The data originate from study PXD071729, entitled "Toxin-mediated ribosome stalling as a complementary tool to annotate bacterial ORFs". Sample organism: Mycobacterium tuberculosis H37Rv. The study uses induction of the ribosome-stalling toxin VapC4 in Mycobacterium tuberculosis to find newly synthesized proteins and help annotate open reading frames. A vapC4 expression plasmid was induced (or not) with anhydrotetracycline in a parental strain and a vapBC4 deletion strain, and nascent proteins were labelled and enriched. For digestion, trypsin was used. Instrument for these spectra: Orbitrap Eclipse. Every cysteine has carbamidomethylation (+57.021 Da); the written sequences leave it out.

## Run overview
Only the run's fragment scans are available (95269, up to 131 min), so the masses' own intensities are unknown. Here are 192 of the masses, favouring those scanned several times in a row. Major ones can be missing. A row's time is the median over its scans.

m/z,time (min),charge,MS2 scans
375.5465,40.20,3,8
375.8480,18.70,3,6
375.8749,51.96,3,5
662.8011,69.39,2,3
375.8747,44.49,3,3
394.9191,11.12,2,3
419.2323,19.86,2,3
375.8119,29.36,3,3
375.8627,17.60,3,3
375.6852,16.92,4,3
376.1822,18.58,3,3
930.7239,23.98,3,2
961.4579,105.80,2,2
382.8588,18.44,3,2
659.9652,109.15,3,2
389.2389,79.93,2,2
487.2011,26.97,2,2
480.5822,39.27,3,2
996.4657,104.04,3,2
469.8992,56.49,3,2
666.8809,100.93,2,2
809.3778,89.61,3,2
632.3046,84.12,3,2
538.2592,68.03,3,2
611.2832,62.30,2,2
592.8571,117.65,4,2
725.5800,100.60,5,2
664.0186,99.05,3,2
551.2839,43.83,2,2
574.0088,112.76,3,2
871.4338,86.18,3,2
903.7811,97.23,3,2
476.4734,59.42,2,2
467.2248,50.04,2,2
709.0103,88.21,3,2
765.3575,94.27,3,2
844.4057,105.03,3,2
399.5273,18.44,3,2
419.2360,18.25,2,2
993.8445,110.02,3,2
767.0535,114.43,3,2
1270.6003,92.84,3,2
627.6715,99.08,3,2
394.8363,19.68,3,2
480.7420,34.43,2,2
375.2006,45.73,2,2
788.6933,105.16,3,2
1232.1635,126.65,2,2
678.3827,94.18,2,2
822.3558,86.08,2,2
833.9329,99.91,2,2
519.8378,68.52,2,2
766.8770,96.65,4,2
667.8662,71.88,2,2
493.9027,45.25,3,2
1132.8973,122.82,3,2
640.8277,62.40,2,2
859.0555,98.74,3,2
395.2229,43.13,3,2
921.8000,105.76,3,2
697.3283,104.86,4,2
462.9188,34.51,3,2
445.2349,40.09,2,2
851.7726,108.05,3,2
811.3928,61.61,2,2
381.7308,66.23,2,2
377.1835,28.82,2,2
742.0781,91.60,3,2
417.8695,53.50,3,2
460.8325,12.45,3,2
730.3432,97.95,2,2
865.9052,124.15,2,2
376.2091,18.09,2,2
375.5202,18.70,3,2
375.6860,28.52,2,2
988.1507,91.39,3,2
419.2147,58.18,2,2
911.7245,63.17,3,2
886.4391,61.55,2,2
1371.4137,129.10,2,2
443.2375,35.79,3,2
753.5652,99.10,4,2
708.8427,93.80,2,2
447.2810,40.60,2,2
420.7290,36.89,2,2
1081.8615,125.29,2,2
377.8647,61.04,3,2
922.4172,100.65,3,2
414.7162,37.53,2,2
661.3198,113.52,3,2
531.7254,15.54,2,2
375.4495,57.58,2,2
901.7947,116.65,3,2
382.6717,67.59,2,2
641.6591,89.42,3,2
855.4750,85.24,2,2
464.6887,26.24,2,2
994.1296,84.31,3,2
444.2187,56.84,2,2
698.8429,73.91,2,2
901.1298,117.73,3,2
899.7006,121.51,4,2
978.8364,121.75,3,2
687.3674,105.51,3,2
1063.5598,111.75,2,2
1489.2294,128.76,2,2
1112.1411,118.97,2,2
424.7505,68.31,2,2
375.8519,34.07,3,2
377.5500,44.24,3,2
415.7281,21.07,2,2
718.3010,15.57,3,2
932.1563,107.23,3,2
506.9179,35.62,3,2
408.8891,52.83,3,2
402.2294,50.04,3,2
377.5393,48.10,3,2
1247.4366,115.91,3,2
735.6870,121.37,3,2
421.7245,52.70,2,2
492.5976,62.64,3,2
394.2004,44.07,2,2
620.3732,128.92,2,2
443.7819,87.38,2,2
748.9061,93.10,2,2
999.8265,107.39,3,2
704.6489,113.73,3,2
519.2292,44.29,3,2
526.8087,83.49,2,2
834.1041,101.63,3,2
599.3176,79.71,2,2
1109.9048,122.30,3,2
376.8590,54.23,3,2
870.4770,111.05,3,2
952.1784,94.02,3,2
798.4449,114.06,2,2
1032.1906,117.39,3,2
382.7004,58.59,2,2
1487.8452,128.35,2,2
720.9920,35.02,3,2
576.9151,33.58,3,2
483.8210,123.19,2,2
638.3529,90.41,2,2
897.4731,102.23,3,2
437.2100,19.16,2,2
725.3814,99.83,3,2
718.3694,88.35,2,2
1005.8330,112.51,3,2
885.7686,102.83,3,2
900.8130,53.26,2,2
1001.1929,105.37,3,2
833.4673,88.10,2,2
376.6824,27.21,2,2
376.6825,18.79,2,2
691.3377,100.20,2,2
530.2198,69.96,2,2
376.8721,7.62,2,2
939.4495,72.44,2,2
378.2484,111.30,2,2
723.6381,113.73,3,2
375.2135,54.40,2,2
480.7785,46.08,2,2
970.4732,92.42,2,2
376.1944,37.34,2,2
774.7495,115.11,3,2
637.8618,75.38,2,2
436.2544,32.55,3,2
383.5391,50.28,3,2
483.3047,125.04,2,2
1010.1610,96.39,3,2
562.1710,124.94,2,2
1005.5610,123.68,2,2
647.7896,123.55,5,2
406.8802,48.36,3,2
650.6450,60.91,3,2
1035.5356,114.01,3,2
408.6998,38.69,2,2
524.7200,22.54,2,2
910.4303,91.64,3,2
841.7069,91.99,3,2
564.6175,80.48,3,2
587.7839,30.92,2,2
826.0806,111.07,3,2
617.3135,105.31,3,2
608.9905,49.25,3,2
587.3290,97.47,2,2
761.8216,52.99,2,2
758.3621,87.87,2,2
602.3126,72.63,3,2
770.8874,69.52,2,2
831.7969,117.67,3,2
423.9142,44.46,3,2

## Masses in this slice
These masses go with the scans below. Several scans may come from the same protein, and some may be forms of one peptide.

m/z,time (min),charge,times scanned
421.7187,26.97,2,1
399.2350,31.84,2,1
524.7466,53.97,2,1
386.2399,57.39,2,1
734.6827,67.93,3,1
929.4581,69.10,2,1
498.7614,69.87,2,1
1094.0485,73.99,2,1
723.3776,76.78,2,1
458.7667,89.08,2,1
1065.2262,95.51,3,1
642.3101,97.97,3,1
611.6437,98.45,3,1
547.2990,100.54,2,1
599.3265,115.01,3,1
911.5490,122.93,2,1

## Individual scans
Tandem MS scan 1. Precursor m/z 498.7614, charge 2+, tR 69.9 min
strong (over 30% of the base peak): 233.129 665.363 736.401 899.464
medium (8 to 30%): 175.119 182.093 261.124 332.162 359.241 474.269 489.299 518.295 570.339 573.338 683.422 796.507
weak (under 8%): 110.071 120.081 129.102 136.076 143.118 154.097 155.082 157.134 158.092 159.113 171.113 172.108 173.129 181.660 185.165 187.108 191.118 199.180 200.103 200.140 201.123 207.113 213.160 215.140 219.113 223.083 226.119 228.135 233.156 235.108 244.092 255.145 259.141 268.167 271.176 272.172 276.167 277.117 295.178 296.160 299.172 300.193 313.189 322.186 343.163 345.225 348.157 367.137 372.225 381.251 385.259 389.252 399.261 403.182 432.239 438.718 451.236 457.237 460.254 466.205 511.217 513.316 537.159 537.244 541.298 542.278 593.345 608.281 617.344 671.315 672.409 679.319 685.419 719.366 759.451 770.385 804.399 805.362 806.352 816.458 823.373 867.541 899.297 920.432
What it could be:
- PYAFEITR (confidence 99%)
Protein: ATP synthase gamma chain (atpG, P9WPU9)
Explained peaks: 736.401: y(6), 899.464: y(7), 233.129: a(2), 665.363: y(5), 261.124: b(2), 175.119: y(1), 518.295: y(4), 332.162: b(3), 136.076: imm. Y, 389.252: y(3), 120.081: imm. F, 348.157: int(AFE), 259.141: y(2)-NH3, 511.217: int(YAFE), 158.092: y(1)-NH3, 276.167: y(2), 215.140: int(IT), 219.113: int(AF), 372.225: y(3)-NH3, 277.117: int(FE), 191.118: int(AF-CO), 804.399: b(7)-H2O, 207.113: int(YA-CO), 235.108: int(YA)

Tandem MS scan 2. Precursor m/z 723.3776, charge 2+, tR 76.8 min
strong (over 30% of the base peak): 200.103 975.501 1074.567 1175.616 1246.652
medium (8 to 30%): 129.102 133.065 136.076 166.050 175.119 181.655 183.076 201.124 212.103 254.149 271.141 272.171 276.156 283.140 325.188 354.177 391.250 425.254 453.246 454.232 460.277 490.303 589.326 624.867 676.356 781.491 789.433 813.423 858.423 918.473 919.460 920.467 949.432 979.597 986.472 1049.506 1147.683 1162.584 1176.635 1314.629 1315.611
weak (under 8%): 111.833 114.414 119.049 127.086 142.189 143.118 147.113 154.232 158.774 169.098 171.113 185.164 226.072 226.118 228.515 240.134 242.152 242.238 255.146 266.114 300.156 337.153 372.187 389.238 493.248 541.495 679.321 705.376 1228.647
What it could be:
- AQATVGEISEALEK (confidence 99%)
Protein: Probable methylmalonyl-CoA mutase large subunit (mutB, P9WJK5)
Explained peaks: 975.501: y(9), 1246.652: y(12), 200.103: b(2), 1175.616: y(11), 1074.567: y(10), 183.076: b(2)-NH3, 676.356: y(6), 354.177: b(4)-H2O, 271.141: b(3), 918.473: y(8), 789.433: y(7), 460.277: y(4), 453.246: b(5)-H2O, 454.232: b(5)-NH3, 201.124: int(TV), 589.326: y(5), 129.102: y(1)-H2O, 276.156: y(2), 986.472: b(10), 147.113: y(1), 1228.647: y(12)-H2O, 372.187: b(4), 389.238: y(3), 300.156: int(GEI)

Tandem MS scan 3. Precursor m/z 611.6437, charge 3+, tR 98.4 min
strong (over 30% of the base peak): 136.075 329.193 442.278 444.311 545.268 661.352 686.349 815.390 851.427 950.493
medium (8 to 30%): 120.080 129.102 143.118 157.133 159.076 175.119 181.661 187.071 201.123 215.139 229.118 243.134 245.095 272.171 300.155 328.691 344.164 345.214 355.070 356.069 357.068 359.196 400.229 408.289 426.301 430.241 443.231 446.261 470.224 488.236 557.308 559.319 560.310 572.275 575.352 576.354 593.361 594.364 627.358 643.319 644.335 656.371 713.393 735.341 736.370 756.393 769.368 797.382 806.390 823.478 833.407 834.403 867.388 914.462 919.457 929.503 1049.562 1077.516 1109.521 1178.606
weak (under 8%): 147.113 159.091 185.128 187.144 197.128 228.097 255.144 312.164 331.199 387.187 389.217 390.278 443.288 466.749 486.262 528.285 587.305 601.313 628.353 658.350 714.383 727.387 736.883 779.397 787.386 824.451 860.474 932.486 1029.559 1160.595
What it could be:
- IAPM[Oxidation]VVEYVEEDIGPR (confidence 99%)
Protein: ATP synthase gamma chain (atpG, P9WPU9)
Explained peaks: 815.390: y(7), 851.427: y(15)-H2O^2, 686.349: y(6), 136.075: imm. Y, 329.193: y(3), 442.278: y(4), 557.308: y(5), 344.164: int(PM[Oxidation]V), 756.393: b(7), 175.119: y(1), 1077.516: y(9), 627.358: b(6), 914.462: y(8), 919.457: b(8), 572.275: int(PM[Oxidation]VVE), 797.382: y(7)-H2O, 735.341: int(PM[Oxidation]VVEY), 443.231: int(PM[Oxidation]VV), 272.171: y(2), 157.133: a(2), 528.285: b(5), 255.144: y(2)-NH3, 185.128: b(2), 312.164: y(3)-NH3
Likely interfering peptide: LGLTYEEVGDIVDASPR, 3+, precursor 611.98. Ions: 430.241: y(4), 545.268: y(5), 644.335: y(6), 806.390: b(7)

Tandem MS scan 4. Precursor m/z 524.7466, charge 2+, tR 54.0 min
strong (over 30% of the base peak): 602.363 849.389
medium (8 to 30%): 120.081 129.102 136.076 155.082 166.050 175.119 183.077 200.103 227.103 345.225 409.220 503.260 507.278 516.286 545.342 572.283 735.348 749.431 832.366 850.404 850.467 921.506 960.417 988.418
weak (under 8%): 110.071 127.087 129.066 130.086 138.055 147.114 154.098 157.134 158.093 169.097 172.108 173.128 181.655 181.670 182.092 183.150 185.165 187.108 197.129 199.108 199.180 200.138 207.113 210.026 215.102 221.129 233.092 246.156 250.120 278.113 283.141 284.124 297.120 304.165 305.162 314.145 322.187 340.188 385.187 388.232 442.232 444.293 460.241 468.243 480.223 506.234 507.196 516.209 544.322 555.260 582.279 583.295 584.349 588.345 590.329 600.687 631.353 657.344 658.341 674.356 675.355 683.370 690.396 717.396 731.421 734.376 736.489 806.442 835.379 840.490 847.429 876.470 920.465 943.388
What it could be:
- AQNYYSFR (confidence 99%)
Protein: ATP synthase gamma chain (atpG, P9WPU9)
Explained peaks: 849.389: y(6), 572.283: y(4), 735.348: y(5), 200.103: b(2), 183.077: b(2)-NH3, 175.119: y(1), 409.220: y(3), 960.417: y(7)-NH3, 120.081: imm. F, 832.366: y(6)-NH3, 136.076: imm. Y, 250.120: int(NY-CO), 182.092: b(2)-H2O, 480.223: y(7)-H2O^2, 297.120: b(3)-NH3, 314.145: b(3), 322.187: y(2), 172.108: a(2), 158.093: y(1)-NH3, 555.260: y(4)-NH3, 278.113: int(NY), 305.162: y(2)-NH3
Likely interfering peptide: QATFGTVVAR, 2+, precursor 525.29. Ions: 246.156: y(2), 345.225: y(3), 444.293: y(4), 545.342: y(5), 602.363: y(6), 749.431: y(7)

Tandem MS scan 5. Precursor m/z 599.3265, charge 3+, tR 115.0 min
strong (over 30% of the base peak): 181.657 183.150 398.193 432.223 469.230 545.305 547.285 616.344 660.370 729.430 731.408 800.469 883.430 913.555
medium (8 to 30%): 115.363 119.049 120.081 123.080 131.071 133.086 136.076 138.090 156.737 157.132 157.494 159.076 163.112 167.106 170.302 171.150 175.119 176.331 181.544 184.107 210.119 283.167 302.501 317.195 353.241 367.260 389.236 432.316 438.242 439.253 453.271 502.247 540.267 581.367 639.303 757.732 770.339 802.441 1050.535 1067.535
What it could be:
- AGADGLGNNLLALAIDAAR (confidence 99%)
Protein: Probable methylmalonyl-CoA mutase large subunit (mutB, P9WJK5)
Explained peaks: 616.344: y(6), 800.469: y(8), 545.305: y(5), 913.555: y(9), 883.430: b(10), 729.430: y(7), 432.223: y(4), 770.339: b(9), 1067.535: b(12), 317.195: y(3), 1050.535: b(12)-NH3, 175.119: y(1)

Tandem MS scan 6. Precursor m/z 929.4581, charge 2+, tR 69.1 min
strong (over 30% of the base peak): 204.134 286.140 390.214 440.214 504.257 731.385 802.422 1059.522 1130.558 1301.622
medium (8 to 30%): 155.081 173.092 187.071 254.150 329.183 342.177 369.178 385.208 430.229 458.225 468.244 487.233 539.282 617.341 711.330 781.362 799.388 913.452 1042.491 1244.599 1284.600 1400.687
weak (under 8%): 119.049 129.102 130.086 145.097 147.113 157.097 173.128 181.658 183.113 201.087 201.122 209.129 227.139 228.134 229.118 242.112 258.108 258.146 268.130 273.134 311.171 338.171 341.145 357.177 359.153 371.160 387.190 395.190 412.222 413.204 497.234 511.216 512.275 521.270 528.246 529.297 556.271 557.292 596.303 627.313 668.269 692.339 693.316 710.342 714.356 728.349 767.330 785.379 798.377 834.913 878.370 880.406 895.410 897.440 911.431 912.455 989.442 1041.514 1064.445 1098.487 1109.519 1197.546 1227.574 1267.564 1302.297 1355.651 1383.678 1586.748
What it could be:
- ATVGEVGNAEQANINWGK (confidence 99%)
Protein: Large ribosomal subunit protein uL2 (rplB, P9WHA5)
Explained peaks: 1301.622: y(12), 504.257: y(4), 1059.522: y(9), 1130.558: y(10), 390.214: y(3), 440.214: b(5)-H2O, 204.134: y(2), 802.422: y(7), 286.140: int(VGE), 731.385: y(6), 1400.687: y(13), 254.150: b(3)-H2O, 1244.599: y(11), 458.225: b(5), 617.341: y(5), 913.452: y(8)-NH3, 539.282: b(6)-H2O, 1284.600: y(12)-NH3, 329.183: b(4), 173.092: b(2), 487.233: y(4)-NH3, 799.388: b(9), 1042.491: y(9)-NH3, 385.208: int(VGEV), 430.229: a(5), 187.071: int(GE), 342.177: int(NIN), 155.081: b(2)-H2O, 711.330: b(8)-NH3, 258.108: int(EQ), 258.146: int(TVG), 1041.514: y(9)-H2O, 129.102: y(1)-H2O, 1227.574: y(11)-NH3, 311.171: b(4)-H2O, 557.292: b(6), 714.356: y(6)-NH3, 173.128: int(TV-CO), 157.097: int(VG), 201.122: int(TV), 1586.748: y(15), 229.118: int(EV), 183.113: int(TV-H2O), 228.134: int(NI), 529.297: a(6), 147.113: y(1), 130.086: y(1)-NH3, 145.097: a(2), 268.130: int(VGE-H2O), 596.303: b(7)-H2O, 201.087: int(AE), 710.342: b(8)-H2O, 1109.519: b(12)-H2O, 692.339: y(13)-NH3^2, 387.190: int(TVGE)

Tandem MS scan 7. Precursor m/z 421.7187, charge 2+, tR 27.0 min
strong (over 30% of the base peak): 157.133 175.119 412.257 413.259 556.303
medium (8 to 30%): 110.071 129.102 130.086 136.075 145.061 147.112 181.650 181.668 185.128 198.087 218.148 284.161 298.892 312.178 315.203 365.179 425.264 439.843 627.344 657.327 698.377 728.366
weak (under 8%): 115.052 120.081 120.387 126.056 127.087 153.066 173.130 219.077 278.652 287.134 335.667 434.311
What it could be:
- GSAAMLHR (confidence 99%)
Protein: Uncharacterized protein (Rv1676, O53923)
Explained peaks: 175.119: y(1), 556.303: y(4), 627.344: y(5), 425.264: y(3), 110.071: imm. H, 698.377: y(6), 198.087: b(3)-H2O, 312.178: y(2), 145.061: b(2), 278.652: y(4)^2, 287.134: b(4)

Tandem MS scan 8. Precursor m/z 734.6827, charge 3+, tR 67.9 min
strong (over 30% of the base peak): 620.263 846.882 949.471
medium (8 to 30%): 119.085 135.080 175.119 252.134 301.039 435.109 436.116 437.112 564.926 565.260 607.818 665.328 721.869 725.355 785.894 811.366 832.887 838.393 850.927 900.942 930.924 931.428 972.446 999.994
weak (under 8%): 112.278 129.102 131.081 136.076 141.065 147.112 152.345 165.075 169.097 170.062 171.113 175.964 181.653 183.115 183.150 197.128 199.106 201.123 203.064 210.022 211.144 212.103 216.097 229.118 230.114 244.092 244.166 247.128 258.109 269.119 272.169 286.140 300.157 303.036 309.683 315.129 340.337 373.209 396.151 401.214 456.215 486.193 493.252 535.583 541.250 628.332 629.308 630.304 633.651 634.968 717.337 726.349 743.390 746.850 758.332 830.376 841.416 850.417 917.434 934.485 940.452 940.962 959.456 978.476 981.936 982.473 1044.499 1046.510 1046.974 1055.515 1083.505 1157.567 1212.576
What it could be: no peptide assigned

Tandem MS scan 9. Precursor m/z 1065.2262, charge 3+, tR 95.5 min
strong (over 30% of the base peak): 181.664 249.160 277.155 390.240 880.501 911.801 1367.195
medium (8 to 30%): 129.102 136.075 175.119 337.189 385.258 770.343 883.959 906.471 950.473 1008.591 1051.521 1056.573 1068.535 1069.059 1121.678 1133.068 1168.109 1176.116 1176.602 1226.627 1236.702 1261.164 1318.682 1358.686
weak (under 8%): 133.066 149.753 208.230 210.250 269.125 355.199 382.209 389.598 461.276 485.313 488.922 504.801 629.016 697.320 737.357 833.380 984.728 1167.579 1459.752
What it could be:
- YIIAPNGLSQGDVVESGAN[Deamidated]ADIKPGNNLPLR (confidence 65%)
- YIIAPN[Deamidated]GLSQGDVVESGANADIKPGNNLPLR (confidence 15%)
Protein: Large ribosomal subunit protein uL2 (rplB, P9WHA5), if the peptide is right
Explained peaks under the best match: 880.501: y(8), 249.160: a(2), 277.155: b(2), 390.240: b(3), 1367.195: y(27)^2, 1121.678: y(10), 136.075: imm. Y, 1176.602: y(23)^2, 1008.591: y(9), 1069.059: y(21)^2, 1318.682: y(26)^2, 1358.686: y(27)-NH3^2, 385.258: y(3), 883.959: y(17)^2, 1133.068: y(22)^2, 1236.702: y(11), 175.119: y(1), 1167.579: y(23)-H2O^2, 382.209: int(PNGL), 355.199: y(6)-NH3^2, 461.276: b(4), 269.125: int(PNG), 504.801: y(9)^2

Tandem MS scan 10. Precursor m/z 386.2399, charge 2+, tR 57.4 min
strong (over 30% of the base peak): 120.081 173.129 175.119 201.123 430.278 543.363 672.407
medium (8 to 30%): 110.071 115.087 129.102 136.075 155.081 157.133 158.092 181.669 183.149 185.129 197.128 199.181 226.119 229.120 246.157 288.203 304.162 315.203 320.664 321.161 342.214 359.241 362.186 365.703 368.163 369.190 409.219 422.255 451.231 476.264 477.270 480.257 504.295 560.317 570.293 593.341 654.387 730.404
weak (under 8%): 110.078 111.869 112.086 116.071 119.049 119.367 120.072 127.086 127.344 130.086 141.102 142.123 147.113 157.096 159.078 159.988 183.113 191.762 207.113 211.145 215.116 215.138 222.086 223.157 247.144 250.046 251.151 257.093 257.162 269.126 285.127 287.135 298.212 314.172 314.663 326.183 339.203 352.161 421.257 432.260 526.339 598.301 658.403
What it could be:
- VELALAR (confidence 99%)
Protein: SsrA-binding protein (smpB, P9WGD3)
Explained peaks: 175.119: y(1), 543.363: y(5), 201.123: a(2), 672.407: y(6), 430.278: y(4), 229.120: b(2), 158.092: y(1)-NH3, 359.241: y(3), 342.214: y(3)-NH3, 246.157: y(2), 298.212: int(LAL), 314.172: int(ELA), 112.086: imm. R-NH3, 526.339: y(5)-NH3

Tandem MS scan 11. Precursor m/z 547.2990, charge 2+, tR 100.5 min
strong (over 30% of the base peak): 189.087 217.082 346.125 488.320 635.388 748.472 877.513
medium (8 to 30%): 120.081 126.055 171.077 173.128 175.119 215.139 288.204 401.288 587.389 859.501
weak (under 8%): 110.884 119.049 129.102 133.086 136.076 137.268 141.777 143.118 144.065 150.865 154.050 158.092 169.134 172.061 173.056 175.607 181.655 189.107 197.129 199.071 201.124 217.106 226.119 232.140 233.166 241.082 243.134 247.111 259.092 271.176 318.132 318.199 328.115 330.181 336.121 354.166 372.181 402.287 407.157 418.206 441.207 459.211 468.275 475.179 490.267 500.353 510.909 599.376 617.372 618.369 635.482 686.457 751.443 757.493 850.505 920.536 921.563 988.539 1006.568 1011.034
What it could be:
- SEELFSLLR (confidence 99%)
Protein: ATP synthase gamma chain (atpG, P9WPU9)
Explained peaks: 635.388: y(5), 877.513: y(7), 748.472: y(6), 189.087: a(2), 217.082: b(2), 488.320: y(4), 346.125: b(3), 175.119: y(1), 401.288: y(3), 215.139: int(EL-CO), 120.081: imm. F, 288.204: y(2), 859.501: y(7)-H2O, 173.128: int(SL-CO), 459.211: b(4), 199.071: b(2)-H2O, 328.115: b(3)-H2O, 318.199: y(5)^2, 243.134: int(EL), 988.539: y(8)-H2O, 271.176: y(2)-NH3, 201.124: int(SL), 617.372: y(5)-H2O, 1006.568: y(8), 259.092: int(EE), 318.132: a(3), 241.082: int(EE-H2O), 158.092: y(1)-NH3

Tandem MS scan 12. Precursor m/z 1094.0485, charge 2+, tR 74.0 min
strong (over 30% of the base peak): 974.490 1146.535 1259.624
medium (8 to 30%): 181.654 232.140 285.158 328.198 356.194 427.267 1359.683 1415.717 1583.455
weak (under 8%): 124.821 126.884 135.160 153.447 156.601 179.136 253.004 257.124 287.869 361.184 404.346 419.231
What it could be:
- GGVAAVSETGVLGDPTTATAAEGR (confidence 90%)
Protein: Mycofactocin precursor peptide peptidase (mftE, P9WP59)
Explained peaks: 974.490: y(10), 1259.624: y(13), 1146.535: y(12), 356.194: b(5), 1415.717: y(15), 232.140: y(2), 285.158: b(4), 328.198: a(5), 361.184: y(3)

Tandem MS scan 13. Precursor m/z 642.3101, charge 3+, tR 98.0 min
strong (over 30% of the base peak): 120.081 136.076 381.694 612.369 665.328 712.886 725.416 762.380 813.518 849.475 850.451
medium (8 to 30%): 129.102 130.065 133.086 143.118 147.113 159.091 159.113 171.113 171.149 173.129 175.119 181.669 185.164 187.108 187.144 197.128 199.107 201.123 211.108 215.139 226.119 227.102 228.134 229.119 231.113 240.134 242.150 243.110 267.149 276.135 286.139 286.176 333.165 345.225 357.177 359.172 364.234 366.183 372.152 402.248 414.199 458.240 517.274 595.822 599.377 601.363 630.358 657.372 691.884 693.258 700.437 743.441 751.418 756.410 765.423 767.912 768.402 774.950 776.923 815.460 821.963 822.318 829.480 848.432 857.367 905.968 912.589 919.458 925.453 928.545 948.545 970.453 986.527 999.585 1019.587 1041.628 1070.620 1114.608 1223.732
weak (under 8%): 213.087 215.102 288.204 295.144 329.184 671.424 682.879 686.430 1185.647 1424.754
What it could be:
- HADDQWSVDQLIDINR (confidence 90%)
Protein: Uncharacterized protein (Rv1676, O53923)
Explained peaks: 630.358: y(5), 175.119: y(1), 517.274: y(4), 986.527: y(8), 743.441: y(6), 159.091: imm. W, 822.318: b(7)-H2O, 402.248: y(3)
Likely interfering peptide: NGAEVLVLDVVR, 2+, precursor 642.37. Ions: 243.110: b(3), 372.152: b(4), 700.437: y(6), 813.518: y(7), 912.589: y(8), 1041.628: y(9)

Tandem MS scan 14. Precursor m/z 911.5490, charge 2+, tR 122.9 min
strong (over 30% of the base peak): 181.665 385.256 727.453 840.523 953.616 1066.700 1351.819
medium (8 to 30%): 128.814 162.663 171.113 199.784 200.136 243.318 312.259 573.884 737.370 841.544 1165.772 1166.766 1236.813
What it could be: no reliable match

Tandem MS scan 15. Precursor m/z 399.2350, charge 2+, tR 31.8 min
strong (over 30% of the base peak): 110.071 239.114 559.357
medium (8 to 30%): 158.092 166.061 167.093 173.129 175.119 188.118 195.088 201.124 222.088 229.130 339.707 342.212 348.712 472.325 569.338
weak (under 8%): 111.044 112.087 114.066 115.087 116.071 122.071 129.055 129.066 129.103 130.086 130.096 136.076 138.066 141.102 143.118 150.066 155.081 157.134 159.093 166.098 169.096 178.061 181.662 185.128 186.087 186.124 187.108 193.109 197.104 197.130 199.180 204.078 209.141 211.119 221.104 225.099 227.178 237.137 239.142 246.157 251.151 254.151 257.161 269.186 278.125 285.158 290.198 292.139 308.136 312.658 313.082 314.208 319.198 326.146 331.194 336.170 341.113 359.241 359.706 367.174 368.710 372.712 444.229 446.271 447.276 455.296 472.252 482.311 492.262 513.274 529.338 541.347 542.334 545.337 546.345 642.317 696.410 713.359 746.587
What it could be:
- THSLLAR (confidence 99%)
Protein: Phthiotriol/phenolphthiotriol dimycocerosates methyltransferase (Rv2952, P9WIN3)
Explained peaks: 559.357: y(5), 110.071: imm. H, 239.114: b(2), 175.119: y(1), 472.325: y(4), 339.707: y(6)-H2O^2, 348.712: y(6)^2, 342.212: y(3)-NH3, 201.124: int(SL), 229.130: y(2)-NH3, 173.129: int(SL-CO), 158.092: y(1)-NH3, 246.157: y(2), 211.119: a(2), 221.104: b(2)-H2O, 314.208: int(SLL), 359.241: y(3), 225.099: int(HS), 541.347: y(5)-H2O, 326.146: b(3), 157.134: int(LA-CO), 199.180: int(LL-CO), 542.334: y(5)-NH3, 185.128: int(LA), 308.136: b(3)-H2O, 197.104: int(HS-CO), 112.087: imm. R-NH3, 455.296: y(4)-NH3, 696.410: y(6), 227.178: int(LL)

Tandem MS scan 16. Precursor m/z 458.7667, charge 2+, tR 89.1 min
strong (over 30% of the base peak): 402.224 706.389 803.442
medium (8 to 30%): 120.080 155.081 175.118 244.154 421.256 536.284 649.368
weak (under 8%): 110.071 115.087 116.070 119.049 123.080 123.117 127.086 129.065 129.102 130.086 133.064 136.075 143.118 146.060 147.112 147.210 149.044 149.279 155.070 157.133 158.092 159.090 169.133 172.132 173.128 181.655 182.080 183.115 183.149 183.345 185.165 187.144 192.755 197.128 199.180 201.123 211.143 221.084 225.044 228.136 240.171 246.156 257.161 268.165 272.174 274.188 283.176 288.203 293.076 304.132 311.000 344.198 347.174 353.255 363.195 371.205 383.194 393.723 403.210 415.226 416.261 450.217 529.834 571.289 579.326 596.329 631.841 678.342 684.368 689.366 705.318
What it could be:
- LPGLDFVR (confidence 99%)
Protein: Phthiotriol/phenolphthiotriol dimycocerosates methyltransferase (Rv2952, P9WIN3)
Explained peaks: 706.389: y(6), 402.224: y(7)^2, 803.442: y(7), 421.256: y(3), 536.284: y(4), 175.118: y(1), 649.368: y(5), 155.081: int(PG), 120.080: imm. F, 183.149: a(2), 268.165: b(3), 383.194: int(PGLD), 211.143: b(2), 158.092: y(1)-NH3, 127.086: int(PG-CO), 274.188: y(2), 257.161: y(2)-NH3, 240.171: a(3), 689.366: y(6)-NH3

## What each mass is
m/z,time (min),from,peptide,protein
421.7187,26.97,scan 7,GSAAMLHR,Uncharacterized protein (O53923)
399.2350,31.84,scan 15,THSLLAR,Rv2952
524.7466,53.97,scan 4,AQNYYSFR,atpG
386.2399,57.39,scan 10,VELALAR,smpB
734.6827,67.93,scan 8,unassigned,-
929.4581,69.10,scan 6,ATVGEVGNAEQANINWGK,rplB
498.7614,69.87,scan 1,PYAFEITR,atpG
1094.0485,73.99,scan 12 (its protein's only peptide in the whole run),GGVAAVSETGVLGDPTTATAAEGR,mftE (rests on one peptide)
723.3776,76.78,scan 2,AQATVGEISEALEK,mutB
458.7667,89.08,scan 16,LPGLDFVR,Rv2952
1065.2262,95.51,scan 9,YIIAPNGLSQGDVVESGAN[Deamidated]ADIKPGNNLPLR (uncertain),"rplB, if the peptide is right"
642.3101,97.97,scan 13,HADDQWSVDQLIDINR,Uncharacterized protein (O53923)
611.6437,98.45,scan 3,IAPM[Oxidation]VVEYVEEDIGPR,atpG
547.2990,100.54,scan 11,SEELFSLLR,atpG
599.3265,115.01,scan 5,AGADGLGNNLLALAIDAAR,mutB
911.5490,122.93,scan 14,unassigned,-

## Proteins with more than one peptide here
- Scans 1, 3, 4 and 11: 4 peptides of ATP synthase gamma chain (atpG, P9WPU9). These scans cover residues 45-52, 100-108, 123-130 and 202-217 of its 305 residues.
- Scans 2 and 5: 2 peptides of Probable methylmalonyl-CoA mutase large subunit (mutB, P9WJK5). These scans cover residues 541-573 of its 750 residues.
- Scans 7 and 13: 2 peptides of Uncharacterized protein (Rv1676, O53923). These scans cover residues 165-172 and 211-226 of its 234 residues.
- Scans 15 and 16: 2 peptides of Phthiotriol/phenolphthiotriol dimycocerosates methyltransferase (Rv2952, P9WIN3). These scans cover residues 6-12 and 126-133 of its 270 residues.